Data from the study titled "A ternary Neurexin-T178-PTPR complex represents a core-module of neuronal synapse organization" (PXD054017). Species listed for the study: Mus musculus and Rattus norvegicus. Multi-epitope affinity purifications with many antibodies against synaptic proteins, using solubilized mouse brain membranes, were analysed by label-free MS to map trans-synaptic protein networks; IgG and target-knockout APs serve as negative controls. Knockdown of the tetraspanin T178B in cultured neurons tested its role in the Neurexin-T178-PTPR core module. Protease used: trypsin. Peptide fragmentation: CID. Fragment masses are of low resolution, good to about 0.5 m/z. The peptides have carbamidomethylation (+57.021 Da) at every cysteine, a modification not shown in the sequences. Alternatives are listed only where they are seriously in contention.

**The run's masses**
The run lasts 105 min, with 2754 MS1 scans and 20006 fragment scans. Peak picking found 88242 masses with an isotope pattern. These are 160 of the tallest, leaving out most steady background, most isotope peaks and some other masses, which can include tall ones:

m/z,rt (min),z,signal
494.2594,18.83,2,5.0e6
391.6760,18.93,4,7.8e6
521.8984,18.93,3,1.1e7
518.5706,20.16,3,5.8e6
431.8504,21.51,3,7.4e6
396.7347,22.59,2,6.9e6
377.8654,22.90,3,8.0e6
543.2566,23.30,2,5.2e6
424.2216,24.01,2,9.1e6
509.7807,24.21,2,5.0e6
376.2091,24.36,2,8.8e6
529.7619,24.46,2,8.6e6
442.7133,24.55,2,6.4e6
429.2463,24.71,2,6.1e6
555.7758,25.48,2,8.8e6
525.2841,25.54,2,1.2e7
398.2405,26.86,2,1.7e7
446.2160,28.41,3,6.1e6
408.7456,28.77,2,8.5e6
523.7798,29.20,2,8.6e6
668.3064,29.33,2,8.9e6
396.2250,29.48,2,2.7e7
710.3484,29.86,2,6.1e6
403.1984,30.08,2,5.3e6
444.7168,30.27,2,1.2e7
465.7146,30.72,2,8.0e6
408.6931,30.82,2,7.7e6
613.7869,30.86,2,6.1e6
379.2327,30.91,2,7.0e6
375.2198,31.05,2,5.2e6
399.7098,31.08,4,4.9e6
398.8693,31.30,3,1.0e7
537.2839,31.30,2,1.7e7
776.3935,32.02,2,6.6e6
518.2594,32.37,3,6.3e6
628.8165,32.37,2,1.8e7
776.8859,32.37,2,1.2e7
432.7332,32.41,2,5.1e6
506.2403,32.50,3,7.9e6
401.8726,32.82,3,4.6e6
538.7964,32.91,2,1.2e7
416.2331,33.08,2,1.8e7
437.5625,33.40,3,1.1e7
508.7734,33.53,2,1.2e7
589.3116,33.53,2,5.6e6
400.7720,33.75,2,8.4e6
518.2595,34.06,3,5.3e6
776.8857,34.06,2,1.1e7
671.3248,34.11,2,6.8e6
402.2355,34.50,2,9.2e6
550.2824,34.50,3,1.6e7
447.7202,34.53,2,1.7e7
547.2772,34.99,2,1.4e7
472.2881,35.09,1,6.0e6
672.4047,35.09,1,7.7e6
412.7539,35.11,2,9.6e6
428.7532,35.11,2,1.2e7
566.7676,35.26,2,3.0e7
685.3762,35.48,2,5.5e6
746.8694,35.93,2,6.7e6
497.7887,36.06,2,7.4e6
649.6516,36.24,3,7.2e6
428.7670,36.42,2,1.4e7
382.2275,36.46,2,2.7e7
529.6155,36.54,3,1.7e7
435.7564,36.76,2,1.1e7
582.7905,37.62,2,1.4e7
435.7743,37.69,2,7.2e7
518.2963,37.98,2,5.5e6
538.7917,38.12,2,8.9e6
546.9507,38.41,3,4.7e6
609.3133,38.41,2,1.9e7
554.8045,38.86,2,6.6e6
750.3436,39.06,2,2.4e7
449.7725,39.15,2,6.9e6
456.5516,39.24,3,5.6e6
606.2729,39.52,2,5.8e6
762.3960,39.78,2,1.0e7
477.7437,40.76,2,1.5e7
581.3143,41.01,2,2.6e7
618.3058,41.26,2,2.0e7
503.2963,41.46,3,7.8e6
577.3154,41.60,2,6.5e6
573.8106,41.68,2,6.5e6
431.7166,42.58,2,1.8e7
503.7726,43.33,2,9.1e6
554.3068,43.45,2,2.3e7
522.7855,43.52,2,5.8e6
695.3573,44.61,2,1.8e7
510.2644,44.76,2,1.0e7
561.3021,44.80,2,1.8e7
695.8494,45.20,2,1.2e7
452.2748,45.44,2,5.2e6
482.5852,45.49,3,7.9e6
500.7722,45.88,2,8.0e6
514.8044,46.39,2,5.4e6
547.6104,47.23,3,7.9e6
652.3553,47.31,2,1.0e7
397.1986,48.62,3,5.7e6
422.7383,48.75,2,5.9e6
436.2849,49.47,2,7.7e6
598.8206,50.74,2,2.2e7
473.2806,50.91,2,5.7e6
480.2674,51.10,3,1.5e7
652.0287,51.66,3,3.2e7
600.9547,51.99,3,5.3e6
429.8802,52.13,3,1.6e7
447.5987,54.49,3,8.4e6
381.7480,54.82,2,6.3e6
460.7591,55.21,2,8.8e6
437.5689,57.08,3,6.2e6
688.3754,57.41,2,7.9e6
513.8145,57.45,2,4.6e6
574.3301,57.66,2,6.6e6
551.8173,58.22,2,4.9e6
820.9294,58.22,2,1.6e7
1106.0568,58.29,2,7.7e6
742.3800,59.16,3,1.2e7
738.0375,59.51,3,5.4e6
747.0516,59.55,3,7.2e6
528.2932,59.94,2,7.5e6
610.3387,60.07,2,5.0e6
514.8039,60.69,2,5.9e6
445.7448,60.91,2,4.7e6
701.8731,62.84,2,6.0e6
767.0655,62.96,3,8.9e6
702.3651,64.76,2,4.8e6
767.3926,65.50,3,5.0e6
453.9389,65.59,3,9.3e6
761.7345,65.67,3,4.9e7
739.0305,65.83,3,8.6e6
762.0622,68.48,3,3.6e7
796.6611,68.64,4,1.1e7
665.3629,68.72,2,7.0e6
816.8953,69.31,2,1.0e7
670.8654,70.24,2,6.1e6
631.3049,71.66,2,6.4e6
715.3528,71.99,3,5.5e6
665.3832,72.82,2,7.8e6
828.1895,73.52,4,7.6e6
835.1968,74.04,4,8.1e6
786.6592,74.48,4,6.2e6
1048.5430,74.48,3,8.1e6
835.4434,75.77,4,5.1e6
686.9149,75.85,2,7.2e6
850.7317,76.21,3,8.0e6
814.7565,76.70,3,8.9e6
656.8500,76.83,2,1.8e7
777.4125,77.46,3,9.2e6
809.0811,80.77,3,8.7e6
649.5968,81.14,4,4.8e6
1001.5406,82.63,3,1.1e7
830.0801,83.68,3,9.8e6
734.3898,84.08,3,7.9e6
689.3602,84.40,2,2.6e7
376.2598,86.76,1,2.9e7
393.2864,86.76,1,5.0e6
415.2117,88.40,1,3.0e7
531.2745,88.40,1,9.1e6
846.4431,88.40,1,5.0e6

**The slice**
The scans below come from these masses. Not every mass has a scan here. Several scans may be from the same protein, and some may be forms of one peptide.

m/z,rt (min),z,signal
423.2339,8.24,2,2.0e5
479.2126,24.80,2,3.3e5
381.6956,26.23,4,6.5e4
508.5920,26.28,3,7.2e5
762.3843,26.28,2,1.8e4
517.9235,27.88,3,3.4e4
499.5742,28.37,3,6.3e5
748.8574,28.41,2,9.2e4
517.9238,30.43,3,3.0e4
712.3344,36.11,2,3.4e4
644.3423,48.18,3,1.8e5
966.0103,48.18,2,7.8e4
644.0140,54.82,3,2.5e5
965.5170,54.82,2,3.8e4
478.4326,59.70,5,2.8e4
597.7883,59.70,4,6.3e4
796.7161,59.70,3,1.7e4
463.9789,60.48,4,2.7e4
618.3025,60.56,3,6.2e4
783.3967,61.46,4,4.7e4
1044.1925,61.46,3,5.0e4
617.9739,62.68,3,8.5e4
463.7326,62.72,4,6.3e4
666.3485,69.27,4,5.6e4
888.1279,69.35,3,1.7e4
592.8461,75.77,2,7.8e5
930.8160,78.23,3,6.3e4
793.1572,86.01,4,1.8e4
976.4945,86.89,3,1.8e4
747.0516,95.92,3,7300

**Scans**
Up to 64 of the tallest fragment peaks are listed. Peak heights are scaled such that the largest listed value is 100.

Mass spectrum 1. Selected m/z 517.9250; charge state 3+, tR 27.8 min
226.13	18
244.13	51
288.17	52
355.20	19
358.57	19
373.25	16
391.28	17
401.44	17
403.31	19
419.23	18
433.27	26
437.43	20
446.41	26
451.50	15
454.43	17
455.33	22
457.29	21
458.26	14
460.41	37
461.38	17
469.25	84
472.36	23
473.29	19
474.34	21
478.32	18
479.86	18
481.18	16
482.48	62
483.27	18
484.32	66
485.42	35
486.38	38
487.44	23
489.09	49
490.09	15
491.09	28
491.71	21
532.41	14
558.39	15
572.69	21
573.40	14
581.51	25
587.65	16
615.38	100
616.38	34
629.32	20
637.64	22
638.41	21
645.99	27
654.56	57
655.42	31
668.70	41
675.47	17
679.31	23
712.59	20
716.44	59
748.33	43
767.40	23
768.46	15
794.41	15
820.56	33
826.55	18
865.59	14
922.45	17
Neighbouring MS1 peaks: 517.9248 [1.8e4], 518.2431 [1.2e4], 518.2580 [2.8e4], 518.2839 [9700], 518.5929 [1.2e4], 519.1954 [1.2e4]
Proposed peptides: {"KKDEGS(fo)YTLEEPK": "low", "K(fo)KDEGSYTLEEPK": "very low", "(fo)-KKDEGSYTLEEPK": "very low"}
Source protein: Syndecan-3 (Sdc3, Q64519), if the peptide is right
Labelled peaks (best match): 244.13 is y2; 355.20 is b3-NH3 or y3-H2O; 373.25 is y3; 460.41 is b8-H2O++; 469.25 is b8++; 558.39 is b5; 615.38 is y5; 616.38 is y5 isotope; 712.59 is y12++; 716.44 is y6

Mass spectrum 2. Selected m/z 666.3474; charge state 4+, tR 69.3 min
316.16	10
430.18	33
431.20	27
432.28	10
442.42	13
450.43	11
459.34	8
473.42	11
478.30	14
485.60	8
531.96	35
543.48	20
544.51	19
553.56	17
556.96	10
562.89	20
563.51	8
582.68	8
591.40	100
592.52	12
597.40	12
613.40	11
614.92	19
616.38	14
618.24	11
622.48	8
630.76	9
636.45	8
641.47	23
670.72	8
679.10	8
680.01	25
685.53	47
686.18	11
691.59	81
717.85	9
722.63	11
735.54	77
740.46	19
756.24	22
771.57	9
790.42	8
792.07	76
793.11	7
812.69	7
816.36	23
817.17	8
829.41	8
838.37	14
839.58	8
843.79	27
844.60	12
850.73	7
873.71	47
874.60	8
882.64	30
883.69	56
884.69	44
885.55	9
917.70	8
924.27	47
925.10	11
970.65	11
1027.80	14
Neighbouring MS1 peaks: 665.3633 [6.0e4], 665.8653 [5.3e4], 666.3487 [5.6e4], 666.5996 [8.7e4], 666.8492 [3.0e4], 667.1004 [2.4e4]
Proposed peptides: {"RGTYLPQTYIIQEEMVVTEHVR": "high"}
Source protein: Integral membrane protein 2C (Itm2c, Q91VK4)
Labelled peaks: 459.34 is b8++; 478.30 is b4; 591.40 is b5; 592.52 is b5 isotope; 597.40 is b10++; 614.92 is y10++; 641.47 is y5; 679.10 is y11++; 691.59 is y17+++; 717.85 is b12++; 735.54 is y12++; 740.46 is y6; 792.07 is y13++; 816.36 is b7; 817.17 is b7 isotope; 873.71 is y14++; 917.70 is b8; 924.27 is y15++; 970.65 is y8

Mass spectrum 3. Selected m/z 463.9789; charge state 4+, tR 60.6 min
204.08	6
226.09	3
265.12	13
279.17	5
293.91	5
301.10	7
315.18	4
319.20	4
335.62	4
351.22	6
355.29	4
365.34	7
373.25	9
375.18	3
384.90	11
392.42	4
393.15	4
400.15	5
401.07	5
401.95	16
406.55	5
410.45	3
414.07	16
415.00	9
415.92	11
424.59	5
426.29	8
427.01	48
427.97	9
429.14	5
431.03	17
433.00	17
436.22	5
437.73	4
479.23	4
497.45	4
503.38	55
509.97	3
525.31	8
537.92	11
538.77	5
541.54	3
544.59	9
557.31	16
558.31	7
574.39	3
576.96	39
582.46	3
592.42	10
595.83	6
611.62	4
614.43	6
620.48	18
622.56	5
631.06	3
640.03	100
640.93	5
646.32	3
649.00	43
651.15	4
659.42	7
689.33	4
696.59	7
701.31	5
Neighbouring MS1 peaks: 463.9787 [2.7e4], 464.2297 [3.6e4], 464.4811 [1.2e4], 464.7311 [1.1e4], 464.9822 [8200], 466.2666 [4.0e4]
Proposed peptides: {"DKEALGSFIYHLCN(deam)GK": "high"}
Source protein: Integral membrane protein 2C (Itm2c, Q91VK4)
Labelled peaks: 319.20 is y3; 373.25 is b3; 414.07 is y10+++; 426.29 is b4-H2O; 433.00 is y11+++; 479.23 is y4; 503.38 is y8++; 557.31 is b5; 558.31 is b5 isotope; 576.96 is y9++; 592.42 is y5; 614.43 is b6; 620.48 is y10++; 640.03 is y11-H2O++; 649.00 is y11++; 701.31 is b7

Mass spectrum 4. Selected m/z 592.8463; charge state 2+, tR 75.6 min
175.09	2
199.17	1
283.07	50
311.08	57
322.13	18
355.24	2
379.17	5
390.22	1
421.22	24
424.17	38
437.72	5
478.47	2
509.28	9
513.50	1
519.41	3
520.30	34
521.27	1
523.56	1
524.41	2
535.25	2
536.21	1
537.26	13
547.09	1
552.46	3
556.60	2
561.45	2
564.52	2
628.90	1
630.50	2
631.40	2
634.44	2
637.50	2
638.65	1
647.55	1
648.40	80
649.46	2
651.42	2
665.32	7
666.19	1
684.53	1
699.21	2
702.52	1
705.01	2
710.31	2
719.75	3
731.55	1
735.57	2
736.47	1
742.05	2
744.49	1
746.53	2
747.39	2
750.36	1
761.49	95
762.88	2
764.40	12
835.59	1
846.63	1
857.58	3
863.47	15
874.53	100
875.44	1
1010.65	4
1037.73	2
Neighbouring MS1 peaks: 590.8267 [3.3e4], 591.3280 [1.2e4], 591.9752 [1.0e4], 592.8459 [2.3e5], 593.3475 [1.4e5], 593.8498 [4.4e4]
Proposed peptides: {"FYIIQVVFR": "high"}
Source protein: Gap junction delta-2 protein (Gjd2, O54851)
Labelled peaks: 283.07 is a2; 311.08 is b2; 322.13 is y2; 421.22 is y3; 424.17 is b3; 437.72 is y7++; 509.28 is a4; 520.30 is y4; 521.27 is y4 isotope; 537.26 is b4; 631.40 is y5-NH3; 648.40 is y5; 649.46 is y5 isotope; 665.32 is b5; 666.19 is b5 isotope; 746.53 is b6-H2O; 761.49 is y6; 764.40 is b6; 857.58 is y7-NH3; 863.47 is b7; 874.53 is y7; 875.44 is y7 isotope; 1010.65 is b8; 1037.73 is y8

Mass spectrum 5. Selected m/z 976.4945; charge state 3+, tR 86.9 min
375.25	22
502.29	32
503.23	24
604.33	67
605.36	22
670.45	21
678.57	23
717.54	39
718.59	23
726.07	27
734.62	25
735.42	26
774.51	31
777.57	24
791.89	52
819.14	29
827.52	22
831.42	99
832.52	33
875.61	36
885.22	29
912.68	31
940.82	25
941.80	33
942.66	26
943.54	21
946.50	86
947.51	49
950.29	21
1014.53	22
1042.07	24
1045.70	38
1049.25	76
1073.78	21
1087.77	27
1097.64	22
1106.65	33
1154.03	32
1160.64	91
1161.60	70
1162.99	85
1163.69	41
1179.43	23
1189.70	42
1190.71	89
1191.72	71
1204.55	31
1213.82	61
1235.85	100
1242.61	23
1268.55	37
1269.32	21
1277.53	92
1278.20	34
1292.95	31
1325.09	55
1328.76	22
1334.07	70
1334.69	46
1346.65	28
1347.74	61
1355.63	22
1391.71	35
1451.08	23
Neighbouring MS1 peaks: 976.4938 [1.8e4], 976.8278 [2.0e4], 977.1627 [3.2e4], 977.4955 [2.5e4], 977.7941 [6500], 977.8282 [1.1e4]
Proposed peptides: {"DHGMLSAAASLGMILLWDVDGGLTQIDK": "high"}
Source protein: 26S proteasome non-ATPase regulatory subunit 2 (Psmd2, Q8VDM4)
Labelled peaks: 375.25 is y3; 604.33 is y5; 605.36 is y5 isotope; 678.57 is b14++; 717.54 is y6; 718.59 is y6 isotope; 726.07 is b15-H2O++; 774.51 is y7; 791.89 is b16++; 831.42 is y8; 832.52 is y8 isotope; 941.80 is b18++; 946.50 is y9; 947.51 is y9 isotope; 1045.70 is y10; 1049.25 is b20++; 1160.64 is y11; 1161.60 is y11 isotope; 1162.99 is b23++; 1242.61 is b13; 1277.53 is b25++; 1328.76 is y12-H2O; 1334.07 is b26++; 1346.65 is y12; 1355.63 is b14

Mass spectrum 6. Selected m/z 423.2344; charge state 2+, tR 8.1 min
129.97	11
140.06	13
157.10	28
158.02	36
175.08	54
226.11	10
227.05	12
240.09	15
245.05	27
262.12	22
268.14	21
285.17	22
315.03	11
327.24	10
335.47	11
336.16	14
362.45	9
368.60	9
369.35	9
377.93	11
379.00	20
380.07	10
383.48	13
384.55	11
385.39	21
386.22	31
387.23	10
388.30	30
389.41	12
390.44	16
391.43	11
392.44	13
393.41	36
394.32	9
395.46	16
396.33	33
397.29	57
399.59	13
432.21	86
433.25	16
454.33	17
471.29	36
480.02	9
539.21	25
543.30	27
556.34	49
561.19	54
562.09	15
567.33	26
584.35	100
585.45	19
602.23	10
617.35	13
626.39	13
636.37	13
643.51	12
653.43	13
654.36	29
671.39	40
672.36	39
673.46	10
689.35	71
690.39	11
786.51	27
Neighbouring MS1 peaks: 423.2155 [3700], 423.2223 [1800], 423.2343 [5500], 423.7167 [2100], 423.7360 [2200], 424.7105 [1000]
Proposed peptides: {"RQEGISR": "high"}
Source protein: Gap junction delta-2 protein (Gjd2, O54851)
Labelled peaks: 157.10 is y1-H2O; 175.08 is y1; 262.12 is y2; 268.14 is b2-NH3; 285.17 is b2; 386.22 is a3; 432.21 is y4; 433.25 is y4 isotope; 471.29 is b4; 543.30 is y5-H2O; 561.19 is y5; 562.09 is y5 isotope; 567.33 is b5-NH3; 584.35 is b5; 585.45 is b5 isotope; 653.43 is b6-H2O; 654.36 is b6-NH3; 671.39 is b6; 689.35 is y6; 690.39 is y6 isotope

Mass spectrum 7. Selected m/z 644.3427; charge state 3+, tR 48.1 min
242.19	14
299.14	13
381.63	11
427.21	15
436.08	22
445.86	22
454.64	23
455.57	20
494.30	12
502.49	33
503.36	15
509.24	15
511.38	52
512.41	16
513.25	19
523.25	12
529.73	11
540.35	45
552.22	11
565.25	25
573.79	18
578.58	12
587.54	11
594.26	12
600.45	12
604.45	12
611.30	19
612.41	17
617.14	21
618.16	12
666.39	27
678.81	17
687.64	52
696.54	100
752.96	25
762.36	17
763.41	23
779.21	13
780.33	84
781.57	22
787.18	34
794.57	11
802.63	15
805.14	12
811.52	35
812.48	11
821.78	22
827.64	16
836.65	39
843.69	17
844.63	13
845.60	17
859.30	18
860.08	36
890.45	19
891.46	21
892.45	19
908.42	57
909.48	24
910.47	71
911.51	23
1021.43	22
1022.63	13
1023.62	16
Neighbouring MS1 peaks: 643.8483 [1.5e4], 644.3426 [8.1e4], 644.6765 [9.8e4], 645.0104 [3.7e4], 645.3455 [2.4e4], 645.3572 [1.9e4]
Proposed peptides: {"LQNAIVN(deam)GVLQNTETTSK": "fairly high"}
Source protein: Gap junction delta-2 protein (Gjd2, O54851)
Labelled peaks: 242.19 is b2; 427.21 is b4; 436.08 is y4; 511.38 is y9++; 523.25 is b5-NH3; 540.35 is b5; 565.25 is y5; 666.39 is y6; 696.54 is y13++; 752.96 is y14++; 762.36 is y7-H2O; 780.33 is y7; 811.52 is b8; 812.48 is b8 isotope; 845.60 is y16++; 908.42 is y8; 910.47 is b9; 911.51 is b9 isotope; 1021.43 is y9; 1023.62 is b10

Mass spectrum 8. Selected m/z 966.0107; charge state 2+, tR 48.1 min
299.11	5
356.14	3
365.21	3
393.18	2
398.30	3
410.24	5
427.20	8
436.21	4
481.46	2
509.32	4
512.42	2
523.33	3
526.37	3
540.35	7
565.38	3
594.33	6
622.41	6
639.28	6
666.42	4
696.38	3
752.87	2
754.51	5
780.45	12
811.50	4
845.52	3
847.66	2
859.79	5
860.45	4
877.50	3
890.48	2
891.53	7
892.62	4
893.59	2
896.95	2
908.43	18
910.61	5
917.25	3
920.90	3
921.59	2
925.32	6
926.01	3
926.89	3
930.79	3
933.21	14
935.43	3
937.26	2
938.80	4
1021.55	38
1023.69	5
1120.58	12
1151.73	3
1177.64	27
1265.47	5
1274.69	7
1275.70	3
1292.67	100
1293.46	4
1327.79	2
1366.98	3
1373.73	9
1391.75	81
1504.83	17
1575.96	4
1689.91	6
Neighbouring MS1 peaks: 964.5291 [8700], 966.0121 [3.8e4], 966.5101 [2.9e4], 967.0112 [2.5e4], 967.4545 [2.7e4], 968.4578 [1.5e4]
The same neutral mass as scan 7, at another charge and at about the same time. Recurring here: scan 7's y4, y5, y6, y7, y8, y9, y13++ and y16++.
Proposed peptides: {"LQNAIVN(deam)GVLQNTETTSK": "high"}
Source protein: Gap junction delta-2 protein (Gjd2, O54851)
Labelled peaks: 356.14 is b3; 410.24 is b4-NH3; 427.20 is b4; 436.21 is y4; 512.42 is a5; 523.33 is b5-NH3; 540.35 is b5; 565.38 is y5; 622.41 is b6-NH3; 639.28 is b6; 666.42 is y6; 696.38 is y13++; 754.51 is b7; 780.45 is y7; 811.50 is b8; 845.52 is y16++; 890.48 is y8-H2O; 891.53 is y8-NH3; 908.43 is y8; 910.61 is b9; 1021.55 is y9; 1023.69 is b10; 1120.58 is y10; 1151.73 is b11; 1177.64 is y11; 1274.69 is y12-H2O; 1292.67 is y12; 1373.73 is y13-H2O; 1391.75 is y13; 1504.83 is y14; 1575.96 is y15; 1689.91 is y16

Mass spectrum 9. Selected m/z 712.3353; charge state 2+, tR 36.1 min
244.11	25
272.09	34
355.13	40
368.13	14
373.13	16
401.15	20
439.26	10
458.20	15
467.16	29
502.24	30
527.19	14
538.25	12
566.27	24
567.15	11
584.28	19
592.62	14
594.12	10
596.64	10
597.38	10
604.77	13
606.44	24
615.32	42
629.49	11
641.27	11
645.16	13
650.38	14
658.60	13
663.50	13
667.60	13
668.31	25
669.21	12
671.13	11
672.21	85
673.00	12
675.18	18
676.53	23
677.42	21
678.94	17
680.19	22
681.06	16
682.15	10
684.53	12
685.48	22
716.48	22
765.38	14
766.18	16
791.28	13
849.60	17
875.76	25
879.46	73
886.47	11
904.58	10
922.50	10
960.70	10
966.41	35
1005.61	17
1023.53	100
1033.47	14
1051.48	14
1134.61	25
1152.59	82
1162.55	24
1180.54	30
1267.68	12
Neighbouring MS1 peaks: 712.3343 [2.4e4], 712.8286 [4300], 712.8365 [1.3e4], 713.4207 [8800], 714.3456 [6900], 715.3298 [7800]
Proposed peptides: {"K(fo)DEGSYTLEEPK": "medium", "(fo)-KDEGSYTLEEPK": "very low"}
Source protein: Syndecan-3 (Sdc3, Q64519)
Labelled peaks (best match): 244.11 is y2 or a2; 272.09 is b2; 355.13 is b6++ or y3-H2O; 373.13 is a3 or y3; 401.15 is b3; 458.20 is b4; 502.24 is y4; 527.19 is b5-H2O; 615.32 is y5; 716.48 is y6; 791.28 is b7-H2O; 879.46 is y7; 922.50 is b8; 966.41 is y8; 1023.53 is y9; 1033.47 is b9-H2O; 1051.48 is b9; 1152.59 is y10; 1162.55 is b10-H2O; 1180.54 is b10; 1267.68 is y11

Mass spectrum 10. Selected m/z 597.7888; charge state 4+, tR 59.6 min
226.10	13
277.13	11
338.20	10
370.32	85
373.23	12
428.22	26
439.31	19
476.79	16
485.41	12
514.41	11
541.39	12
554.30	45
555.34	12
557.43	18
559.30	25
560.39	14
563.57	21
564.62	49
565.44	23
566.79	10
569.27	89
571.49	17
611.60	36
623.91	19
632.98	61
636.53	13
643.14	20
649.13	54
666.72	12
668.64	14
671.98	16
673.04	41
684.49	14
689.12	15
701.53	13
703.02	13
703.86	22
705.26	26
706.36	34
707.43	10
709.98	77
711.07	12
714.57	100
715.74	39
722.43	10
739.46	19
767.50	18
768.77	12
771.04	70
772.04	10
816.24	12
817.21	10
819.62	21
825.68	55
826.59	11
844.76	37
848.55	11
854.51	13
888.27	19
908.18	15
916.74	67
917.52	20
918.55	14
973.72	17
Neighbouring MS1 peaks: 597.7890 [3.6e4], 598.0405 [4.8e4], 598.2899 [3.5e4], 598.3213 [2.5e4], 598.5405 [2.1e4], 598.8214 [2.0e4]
Relative to scan 3, the neutral mass is about 535.24 Da heavier. Recurring here: scan 3's b3, b5 and b7. Moved by the same mass, divided by the ion's charge: that scan's y3 to 854.51 (y7 here), y8++ to 771.04 (y12++ here), y9++ to 844.76 (y13++ here), y10++ to 888.27 (y14++ here), y11++ to 916.74 (y15++ here).
Proposed peptides: {"DKEALGSFIYHLCN(deam)GKDTYR": "high"}
Source protein: Integral membrane protein 2C (Itm2c, Q91VK4)
Labelled peaks: 226.10 is b2-H2O; 338.20 is y2; 370.32 is y6++; 373.23 is b3; 439.31 is y3; 476.79 is y11+++; 554.30 is y4; 555.34 is y4 isotope; 557.43 is b5; 611.60 is y15+++; 632.98 is y10++; 649.13 is y16+++; 673.04 is y17+++; 701.53 is b7; 714.57 is y11++; 739.46 is y6; 771.04 is y12++; 825.68 is b14++; 844.76 is y13++; 848.55 is b8; 854.51 is y7; 888.27 is y14++; 916.74 is y15++

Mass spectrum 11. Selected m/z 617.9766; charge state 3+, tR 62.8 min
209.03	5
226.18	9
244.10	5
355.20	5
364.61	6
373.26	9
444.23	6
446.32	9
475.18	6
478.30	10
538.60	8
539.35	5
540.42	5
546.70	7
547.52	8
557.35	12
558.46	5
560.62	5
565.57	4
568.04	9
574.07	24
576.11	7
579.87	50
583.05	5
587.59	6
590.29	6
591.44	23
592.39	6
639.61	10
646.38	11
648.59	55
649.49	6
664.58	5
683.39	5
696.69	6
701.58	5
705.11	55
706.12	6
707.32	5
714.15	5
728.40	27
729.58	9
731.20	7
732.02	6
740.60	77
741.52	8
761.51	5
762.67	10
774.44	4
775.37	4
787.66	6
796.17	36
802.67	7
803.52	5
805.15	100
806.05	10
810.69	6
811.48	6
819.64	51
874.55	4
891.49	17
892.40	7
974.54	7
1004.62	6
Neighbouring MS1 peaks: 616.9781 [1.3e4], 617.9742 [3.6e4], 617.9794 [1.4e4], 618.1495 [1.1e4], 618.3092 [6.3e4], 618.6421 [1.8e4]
Relative to scan 3, this peptide measures about 0.98 Da lighter. The peaks in common include that scan's b3, b5 and y11++.
Proposed peptides: {"DKEALGSFIYHLCNGK": "high"}
Source protein: Integral membrane protein 2C (Itm2c, Q91VK4)
Labelled peaks: 226.18 is b2-H2O; 244.10 is b2; 355.20 is b3-H2O; 373.26 is b3; 444.23 is b4; 446.32 is y7++; 478.30 is y4; 557.35 is b5; 558.46 is b5 isotope; 568.04 is y9-NH3++; 579.87 is y15+++; 591.44 is y5; 592.39 is y5 isotope; 639.61 is y11-H2O++; 648.59 is y11++; 683.39 is b7-H2O; 705.11 is y12++; 728.40 is y6; 729.58 is y6 isotope; 740.60 is y13++; 796.17 is y14-H2O++; 805.15 is y14++; 891.49 is y7; 892.40 is y7 isotope; 1004.62 is y8

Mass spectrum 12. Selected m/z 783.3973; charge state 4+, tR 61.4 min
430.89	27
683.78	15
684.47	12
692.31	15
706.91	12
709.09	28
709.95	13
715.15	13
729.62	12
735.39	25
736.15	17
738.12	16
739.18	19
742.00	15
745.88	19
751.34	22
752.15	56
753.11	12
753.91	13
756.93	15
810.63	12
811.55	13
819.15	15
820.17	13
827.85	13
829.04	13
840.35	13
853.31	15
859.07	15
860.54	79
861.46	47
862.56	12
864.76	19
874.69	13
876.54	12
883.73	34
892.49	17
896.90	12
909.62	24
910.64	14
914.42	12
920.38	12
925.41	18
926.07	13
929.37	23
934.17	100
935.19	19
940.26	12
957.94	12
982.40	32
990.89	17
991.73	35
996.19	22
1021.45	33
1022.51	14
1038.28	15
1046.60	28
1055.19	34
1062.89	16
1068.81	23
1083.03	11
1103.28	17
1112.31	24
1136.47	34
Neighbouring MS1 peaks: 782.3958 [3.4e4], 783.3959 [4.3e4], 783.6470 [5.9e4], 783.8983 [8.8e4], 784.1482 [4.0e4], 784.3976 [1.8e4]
Proposed peptides: {"LQNAIVNGVLQNTETTSKETEPDCLEVK": "fairly high"}
Source protein: Gap junction delta-2 protein (Gjd2, O54851)
Labelled peaks: 819.15 is y14++; 860.54 is y7; 861.46 is y7 isotope; 883.73 is y15++ or b17-H2O++; 892.49 is b17++ or b9-NH3; 909.62 is b9; 910.64 is b9 isotope; 934.17 is y16++; 990.89 is y17++; 1021.45 is b19++; 1055.19 is y18++; 1136.47 is b21++

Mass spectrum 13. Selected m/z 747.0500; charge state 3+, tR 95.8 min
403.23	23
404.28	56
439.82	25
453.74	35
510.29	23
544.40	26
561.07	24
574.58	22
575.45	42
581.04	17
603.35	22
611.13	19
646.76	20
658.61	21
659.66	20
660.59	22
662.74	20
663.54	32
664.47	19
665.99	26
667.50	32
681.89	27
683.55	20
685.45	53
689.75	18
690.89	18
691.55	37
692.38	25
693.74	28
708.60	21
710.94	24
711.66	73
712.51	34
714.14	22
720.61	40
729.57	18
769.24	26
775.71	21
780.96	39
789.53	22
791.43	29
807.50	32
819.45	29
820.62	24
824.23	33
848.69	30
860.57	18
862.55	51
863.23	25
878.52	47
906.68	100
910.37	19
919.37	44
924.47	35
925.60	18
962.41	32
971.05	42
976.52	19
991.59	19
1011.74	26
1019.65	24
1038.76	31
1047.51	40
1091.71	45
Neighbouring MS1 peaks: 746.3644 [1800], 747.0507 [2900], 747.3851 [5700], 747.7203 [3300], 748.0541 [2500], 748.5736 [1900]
Proposed peptides: no confident match

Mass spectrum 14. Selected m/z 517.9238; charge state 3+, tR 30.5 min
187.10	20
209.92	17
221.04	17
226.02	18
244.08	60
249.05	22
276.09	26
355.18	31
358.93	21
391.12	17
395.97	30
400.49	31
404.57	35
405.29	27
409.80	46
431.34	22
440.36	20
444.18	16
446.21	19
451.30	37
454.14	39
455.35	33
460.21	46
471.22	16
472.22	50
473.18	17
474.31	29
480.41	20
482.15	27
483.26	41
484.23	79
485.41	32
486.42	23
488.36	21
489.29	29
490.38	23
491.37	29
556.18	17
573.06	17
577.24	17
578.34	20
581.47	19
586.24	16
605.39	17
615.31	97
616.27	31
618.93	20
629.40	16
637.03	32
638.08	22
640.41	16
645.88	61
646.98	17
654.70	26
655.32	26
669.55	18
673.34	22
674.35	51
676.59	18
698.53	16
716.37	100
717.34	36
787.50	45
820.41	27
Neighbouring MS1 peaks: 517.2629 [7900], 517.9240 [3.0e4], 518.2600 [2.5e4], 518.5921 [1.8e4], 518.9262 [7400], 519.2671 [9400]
Proposed peptides: {"K(fo)KDEGSYTLEEPK": "low", "(fo)-KKDEGSYTLEEPK": "very low", "KK(fo)DEGSYTLEEPK": "very low", "KKDEGS(fo)YTLEEPK": "very low"}
Source protein: Syndecan-3 (Sdc3, Q64519)
Labelled peaks (best match): 244.08 is y2; 358.93 is y6++; 440.36 is y7++; 586.24 is b5; 615.31 is y5; 616.27 is y5 isotope; 654.70 is b11++; 673.34 is b6; 698.53 is y12++; 716.37 is y6; 717.34 is y6 isotope

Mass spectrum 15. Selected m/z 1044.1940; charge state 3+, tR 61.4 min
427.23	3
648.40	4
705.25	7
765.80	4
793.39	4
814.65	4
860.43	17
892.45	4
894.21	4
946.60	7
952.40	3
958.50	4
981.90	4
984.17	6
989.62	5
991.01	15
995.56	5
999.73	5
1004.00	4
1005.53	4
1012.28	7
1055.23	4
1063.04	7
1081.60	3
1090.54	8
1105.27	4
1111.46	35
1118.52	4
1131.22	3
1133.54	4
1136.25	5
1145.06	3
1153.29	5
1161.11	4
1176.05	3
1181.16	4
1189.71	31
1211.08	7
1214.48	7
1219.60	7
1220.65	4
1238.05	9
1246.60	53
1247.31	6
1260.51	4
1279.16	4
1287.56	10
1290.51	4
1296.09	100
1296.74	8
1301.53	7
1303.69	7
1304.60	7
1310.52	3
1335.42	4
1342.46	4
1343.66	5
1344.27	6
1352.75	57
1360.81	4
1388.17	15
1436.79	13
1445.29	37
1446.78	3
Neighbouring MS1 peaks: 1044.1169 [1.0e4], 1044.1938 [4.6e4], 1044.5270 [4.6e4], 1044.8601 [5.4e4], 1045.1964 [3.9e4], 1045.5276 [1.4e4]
The same neutral mass as scan 12, at another charge and at about the same time. The peaks in common include that scan's b21++, y7, y17++ and y18++.
Proposed peptides: {"LQNAIVNGVLQNTETTSKETEPDCLEVK": "high"}
Source protein: Gap junction delta-2 protein (Gjd2, O54851)
Labelled peaks: 427.23 is b4; 648.40 is y5; 860.43 is y7; 989.62 is y8; 991.01 is y17++; 1055.23 is y18++; 1090.54 is y9; 1111.46 is y19++; 1136.25 is b21++; 1161.11 is y20++; 1189.71 is y21++; 1219.60 is y10; 1220.65 is y10 isotope; 1238.05 is y22-H2O++ or y22-NH3++; 1246.60 is y22++; 1287.56 is y23-H2O++ or y23-NH3++; 1296.09 is y23++; 1352.75 is y24++; 1388.17 is y25++; 1445.29 is y26++

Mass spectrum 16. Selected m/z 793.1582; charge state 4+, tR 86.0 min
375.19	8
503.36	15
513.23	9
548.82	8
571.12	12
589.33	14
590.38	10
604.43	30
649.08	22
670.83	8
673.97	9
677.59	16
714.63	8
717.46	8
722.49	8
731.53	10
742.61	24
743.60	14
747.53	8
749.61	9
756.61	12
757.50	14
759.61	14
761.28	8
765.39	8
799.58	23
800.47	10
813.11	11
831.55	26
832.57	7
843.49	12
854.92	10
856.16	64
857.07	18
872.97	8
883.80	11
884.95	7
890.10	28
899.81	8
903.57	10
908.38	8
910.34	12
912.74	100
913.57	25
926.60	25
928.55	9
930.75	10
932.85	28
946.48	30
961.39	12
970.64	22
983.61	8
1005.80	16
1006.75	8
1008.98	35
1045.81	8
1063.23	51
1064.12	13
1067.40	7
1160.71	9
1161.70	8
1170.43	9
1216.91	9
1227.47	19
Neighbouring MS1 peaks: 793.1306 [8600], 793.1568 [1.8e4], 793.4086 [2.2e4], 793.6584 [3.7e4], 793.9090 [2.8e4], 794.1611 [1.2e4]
Relative to scan 5, this peptide measures about 242.14 Da heavier. The peaks in common include that scan's y3, y5, y6, y8, y9, y10 and y11. Moved by the same mass, divided by the ion's charge: scan 5's b16++ to 912.74 (b18++ here), b18++ to 1063.23 (b20++ here), b20++ to 1170.43 (b22++ here).
Proposed peptides: {"NKDHGMLSAAASLGMILLWDVDGGLTQIDK": "high"}
Source protein: 26S proteasome non-ATPase regulatory subunit 2 (Psmd2, Q8VDM4)
Labelled peaks: 375.19 is y3; 503.36 is y4; 513.23 is b10++; 548.82 is b11++; 604.43 is y5; 649.08 is b13++; 673.97 is y12++; 677.59 is b14++; 717.46 is y6; 757.50 is y7-NH3; 799.58 is b16++ or b23+++; 831.55 is y8; 832.57 is y8 isotope; 843.49 is y15++; 856.16 is b17++; 890.10 is b26+++; 903.57 is b18-H2O++; 912.74 is b18++; 928.55 is y9-H2O or y17-H2O++; 946.48 is y9; 1005.80 is b19++; 1008.98 is b29+++; 1045.81 is y10; 1063.23 is b20++; 1160.71 is y11; 1161.70 is y11 isotope; 1170.43 is b22++; 1227.47 is b24++

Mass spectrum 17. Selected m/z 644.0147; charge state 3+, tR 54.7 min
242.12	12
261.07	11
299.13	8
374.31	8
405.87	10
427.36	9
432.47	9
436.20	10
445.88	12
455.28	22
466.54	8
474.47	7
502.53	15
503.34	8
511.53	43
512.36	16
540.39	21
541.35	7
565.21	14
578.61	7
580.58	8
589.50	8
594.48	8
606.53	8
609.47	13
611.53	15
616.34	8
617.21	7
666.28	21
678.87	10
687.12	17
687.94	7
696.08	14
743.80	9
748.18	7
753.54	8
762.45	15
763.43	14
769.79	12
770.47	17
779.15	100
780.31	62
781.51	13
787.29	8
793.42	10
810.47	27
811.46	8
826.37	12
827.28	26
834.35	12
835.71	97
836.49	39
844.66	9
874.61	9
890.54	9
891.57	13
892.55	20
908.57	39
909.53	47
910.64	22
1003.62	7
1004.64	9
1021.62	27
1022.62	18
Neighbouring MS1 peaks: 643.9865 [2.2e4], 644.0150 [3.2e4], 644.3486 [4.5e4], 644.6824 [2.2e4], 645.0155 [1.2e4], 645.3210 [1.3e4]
Relative to scan 7, this peptide measures about 0.98 Da lighter. The peaks in common include that scan's b5, y4, y5, y6, y8, y9, y9++ and y13++.
Proposed peptides: {"LQNAIVNGVLQNTETTSK": "high"}
Source protein: Gap junction delta-2 protein (Gjd2, O54851)
Labelled peaks: 242.12 is b2; 427.36 is b4; 436.20 is y4; 511.53 is y9++; 540.39 is b5; 541.35 is b5 isotope; 565.21 is y5; 589.50 is y11++; 666.28 is y6; 696.08 is y13++; 748.18 is b14++; 753.54 is b7; 762.45 is y7-H2O; 779.15 is y15-H2O++; 793.42 is b8-NH3; 810.47 is b8; 811.46 is b8 isotope; 908.57 is y8; 1003.62 is y9-H2O; 1021.62 is y9

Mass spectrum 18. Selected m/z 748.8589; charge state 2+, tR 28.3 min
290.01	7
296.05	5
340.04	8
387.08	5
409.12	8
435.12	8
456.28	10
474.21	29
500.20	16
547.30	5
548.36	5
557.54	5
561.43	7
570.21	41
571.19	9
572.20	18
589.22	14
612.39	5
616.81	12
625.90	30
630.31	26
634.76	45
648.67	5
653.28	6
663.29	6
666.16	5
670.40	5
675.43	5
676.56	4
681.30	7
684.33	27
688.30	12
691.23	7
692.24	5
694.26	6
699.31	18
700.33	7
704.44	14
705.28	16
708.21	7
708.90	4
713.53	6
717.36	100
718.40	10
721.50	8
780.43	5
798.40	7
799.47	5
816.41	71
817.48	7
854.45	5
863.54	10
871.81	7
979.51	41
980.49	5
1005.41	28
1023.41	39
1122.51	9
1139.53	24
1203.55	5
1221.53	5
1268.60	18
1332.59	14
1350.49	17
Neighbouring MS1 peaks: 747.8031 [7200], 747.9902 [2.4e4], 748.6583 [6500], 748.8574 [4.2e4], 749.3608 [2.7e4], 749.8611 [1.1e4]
Proposed peptides: {"EVECYVSRPTEK": "high"}
Source protein: Gap junction delta-2 protein (Gjd2, O54851)
Labelled peaks: 340.04 is b3-H2O; 456.28 is y4-H2O; 474.21 is y4; 500.20 is b4-H2O; 570.21 is y9++; 612.39 is y5-H2O; 625.90 is y10-H2O++; 630.31 is y5; 634.76 is y10++; 653.28 is a5; 663.29 is b5-H2O; 681.30 is b5; 684.33 is y11++; 699.31 is y6-H2O; 717.36 is y6; 718.40 is y6 isotope; 780.43 is b6; 798.40 is y7-H2O; 816.41 is y7; 817.48 is y7 isotope; 979.51 is y8; 980.49 is y8 isotope; 1005.41 is b8-H2O; 1023.41 is b8; 1122.51 is y9-NH3; 1139.53 is y9; 1203.55 is b10-H2O; 1221.53 is b10; 1268.60 is y10; 1332.59 is b11-H2O; 1350.49 is b11

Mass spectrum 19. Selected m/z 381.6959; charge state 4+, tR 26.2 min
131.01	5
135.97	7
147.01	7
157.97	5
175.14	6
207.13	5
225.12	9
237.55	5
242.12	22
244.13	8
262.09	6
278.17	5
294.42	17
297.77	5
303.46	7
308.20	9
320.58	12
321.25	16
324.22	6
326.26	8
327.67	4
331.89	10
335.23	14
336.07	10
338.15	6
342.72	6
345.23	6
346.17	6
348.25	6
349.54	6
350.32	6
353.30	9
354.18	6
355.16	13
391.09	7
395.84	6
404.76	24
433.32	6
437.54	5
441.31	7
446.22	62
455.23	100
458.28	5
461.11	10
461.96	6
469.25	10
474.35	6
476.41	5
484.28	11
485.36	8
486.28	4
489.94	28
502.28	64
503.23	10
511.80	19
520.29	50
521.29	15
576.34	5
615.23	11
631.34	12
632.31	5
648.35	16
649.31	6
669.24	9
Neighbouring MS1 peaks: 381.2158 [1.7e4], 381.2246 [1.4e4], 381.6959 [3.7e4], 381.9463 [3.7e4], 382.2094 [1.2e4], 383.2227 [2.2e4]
Proposed peptides: {"KKDEGSYTLEEPK": "fairly high"}
Source protein: Syndecan-3 (Sdc3, Q64519)
Labelled peaks: 135.97 is imm Y; 147.01 is y1; 244.13 is y2; 308.20 is y5++; 355.16 is b3-NH3 or y3-H2O; 404.76 is b7++; 446.22 is b8-H2O++; 455.23 is b8++; 502.28 is y4; 503.23 is y4 isotope; 511.80 is b9++; 615.23 is y5

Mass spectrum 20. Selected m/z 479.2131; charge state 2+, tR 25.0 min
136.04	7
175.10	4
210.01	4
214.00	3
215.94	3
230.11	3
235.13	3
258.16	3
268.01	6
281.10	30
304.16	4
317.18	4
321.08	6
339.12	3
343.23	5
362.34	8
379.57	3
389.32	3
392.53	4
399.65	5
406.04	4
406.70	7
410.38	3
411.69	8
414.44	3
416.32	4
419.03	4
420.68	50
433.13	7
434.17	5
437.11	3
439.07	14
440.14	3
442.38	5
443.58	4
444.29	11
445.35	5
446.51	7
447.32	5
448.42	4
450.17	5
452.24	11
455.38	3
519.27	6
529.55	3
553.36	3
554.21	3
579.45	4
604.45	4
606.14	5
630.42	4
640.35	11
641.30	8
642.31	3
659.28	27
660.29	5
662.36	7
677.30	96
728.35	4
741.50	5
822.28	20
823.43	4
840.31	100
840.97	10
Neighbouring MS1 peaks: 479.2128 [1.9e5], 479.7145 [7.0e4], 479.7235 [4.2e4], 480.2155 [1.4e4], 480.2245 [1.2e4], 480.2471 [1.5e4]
Proposed peptides: {"TQSSDSAYV": "high"}
Source protein: Gap junction delta-2 protein (Gjd2, O54851)
Labelled peaks: 136.04 is imm Y; 230.11 is b2; 281.10 is y2; 317.18 is b3; 439.07 is y4; 440.14 is y4 isotope; 519.27 is b5; 554.21 is y5; 606.14 is b6; 659.28 is b7-H2O; 677.30 is b7; 728.35 is y7; 822.28 is b8-H2O; 823.43 is b8-H2O isotope; 840.31 is b8

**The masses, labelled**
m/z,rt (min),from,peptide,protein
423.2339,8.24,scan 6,RQEGISR,Gjd2
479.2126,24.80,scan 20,TQSSDSAYV,Gjd2
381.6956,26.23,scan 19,KKDEGSYTLEEPK,Sdc3
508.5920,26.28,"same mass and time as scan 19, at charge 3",KKDEGSYTLEEPK,Sdc3
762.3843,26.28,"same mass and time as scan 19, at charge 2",KKDEGSYTLEEPK,Sdc3
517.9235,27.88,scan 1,KKDEGS(fo)YTLEEPK (uncertain),"Sdc3, if the peptide is right"
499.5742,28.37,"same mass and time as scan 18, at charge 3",EVECYVSRPTEK,Gjd2
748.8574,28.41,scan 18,EVECYVSRPTEK,Gjd2
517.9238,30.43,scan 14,K(fo)KDEGSYTLEEPK (site uncertain),Sdc3
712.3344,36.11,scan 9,K(fo)DEGSYTLEEPK (site uncertain),Sdc3
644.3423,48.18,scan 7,LQNAIVN(deam)GVLQNTETTSK,Gjd2
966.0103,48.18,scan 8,LQNAIVN(deam)GVLQNTETTSK,Gjd2
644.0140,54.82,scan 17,LQNAIVNGVLQNTETTSK,Gjd2
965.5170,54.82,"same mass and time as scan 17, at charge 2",LQNAIVNGVLQNTETTSK,Gjd2
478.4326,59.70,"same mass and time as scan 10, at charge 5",DKEALGSFIYHLCN(deam)GKDTYR,Itm2c
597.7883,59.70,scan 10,DKEALGSFIYHLCN(deam)GKDTYR,Itm2c
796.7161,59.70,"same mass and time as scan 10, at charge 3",DKEALGSFIYHLCN(deam)GKDTYR,Itm2c
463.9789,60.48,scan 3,DKEALGSFIYHLCN(deam)GK,Itm2c
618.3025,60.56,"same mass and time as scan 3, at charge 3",DKEALGSFIYHLCN(deam)GK,Itm2c
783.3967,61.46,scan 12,LQNAIVNGVLQNTETTSKETEPDCLEVK,Gjd2
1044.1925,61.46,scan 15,LQNAIVNGVLQNTETTSKETEPDCLEVK,Gjd2
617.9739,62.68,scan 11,DKEALGSFIYHLCNGK,Itm2c
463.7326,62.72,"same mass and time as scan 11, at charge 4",DKEALGSFIYHLCNGK,Itm2c
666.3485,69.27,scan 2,RGTYLPQTYIIQEEMVVTEHVR,Itm2c
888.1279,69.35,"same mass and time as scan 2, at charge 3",RGTYLPQTYIIQEEMVVTEHVR,Itm2c
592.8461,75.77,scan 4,FYIIQVVFR,Gjd2
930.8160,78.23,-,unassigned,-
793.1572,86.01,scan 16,NKDHGMLSAAASLGMILLWDVDGGLTQIDK,Psmd2
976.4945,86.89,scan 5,DHGMLSAAASLGMILLWDVDGGLTQIDK,Psmd2
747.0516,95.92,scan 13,unassigned,-

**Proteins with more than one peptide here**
- Scans 2, 3, 10 and 11: 3 peptides of Integral membrane protein 2C (Itm2c, Q91VK4). These scans cover residues 190-231 of its 269 residues.
- Scans 4, 6, 7, 8, 12, 15, 17, 18 and 20: 6 peptides of Gap junction delta-2 protein (Gjd2, O54851). These scans cover residues 145-172, 191-206, 239-250 and 313-321 of its 321 residues.
- Scans 5 and 16: 2 peptides of 26S proteasome non-ATPase regulatory subunit 2 (Psmd2, Q8VDM4). These scans cover residues 402-431 of its 908 residues.
- Scans 9, 14 and 19: 2 peptides of Syndecan-3 (Sdc3, Q64519). These scans cover residues 413-425 of its 442 residues. Scan 1 may belong here too.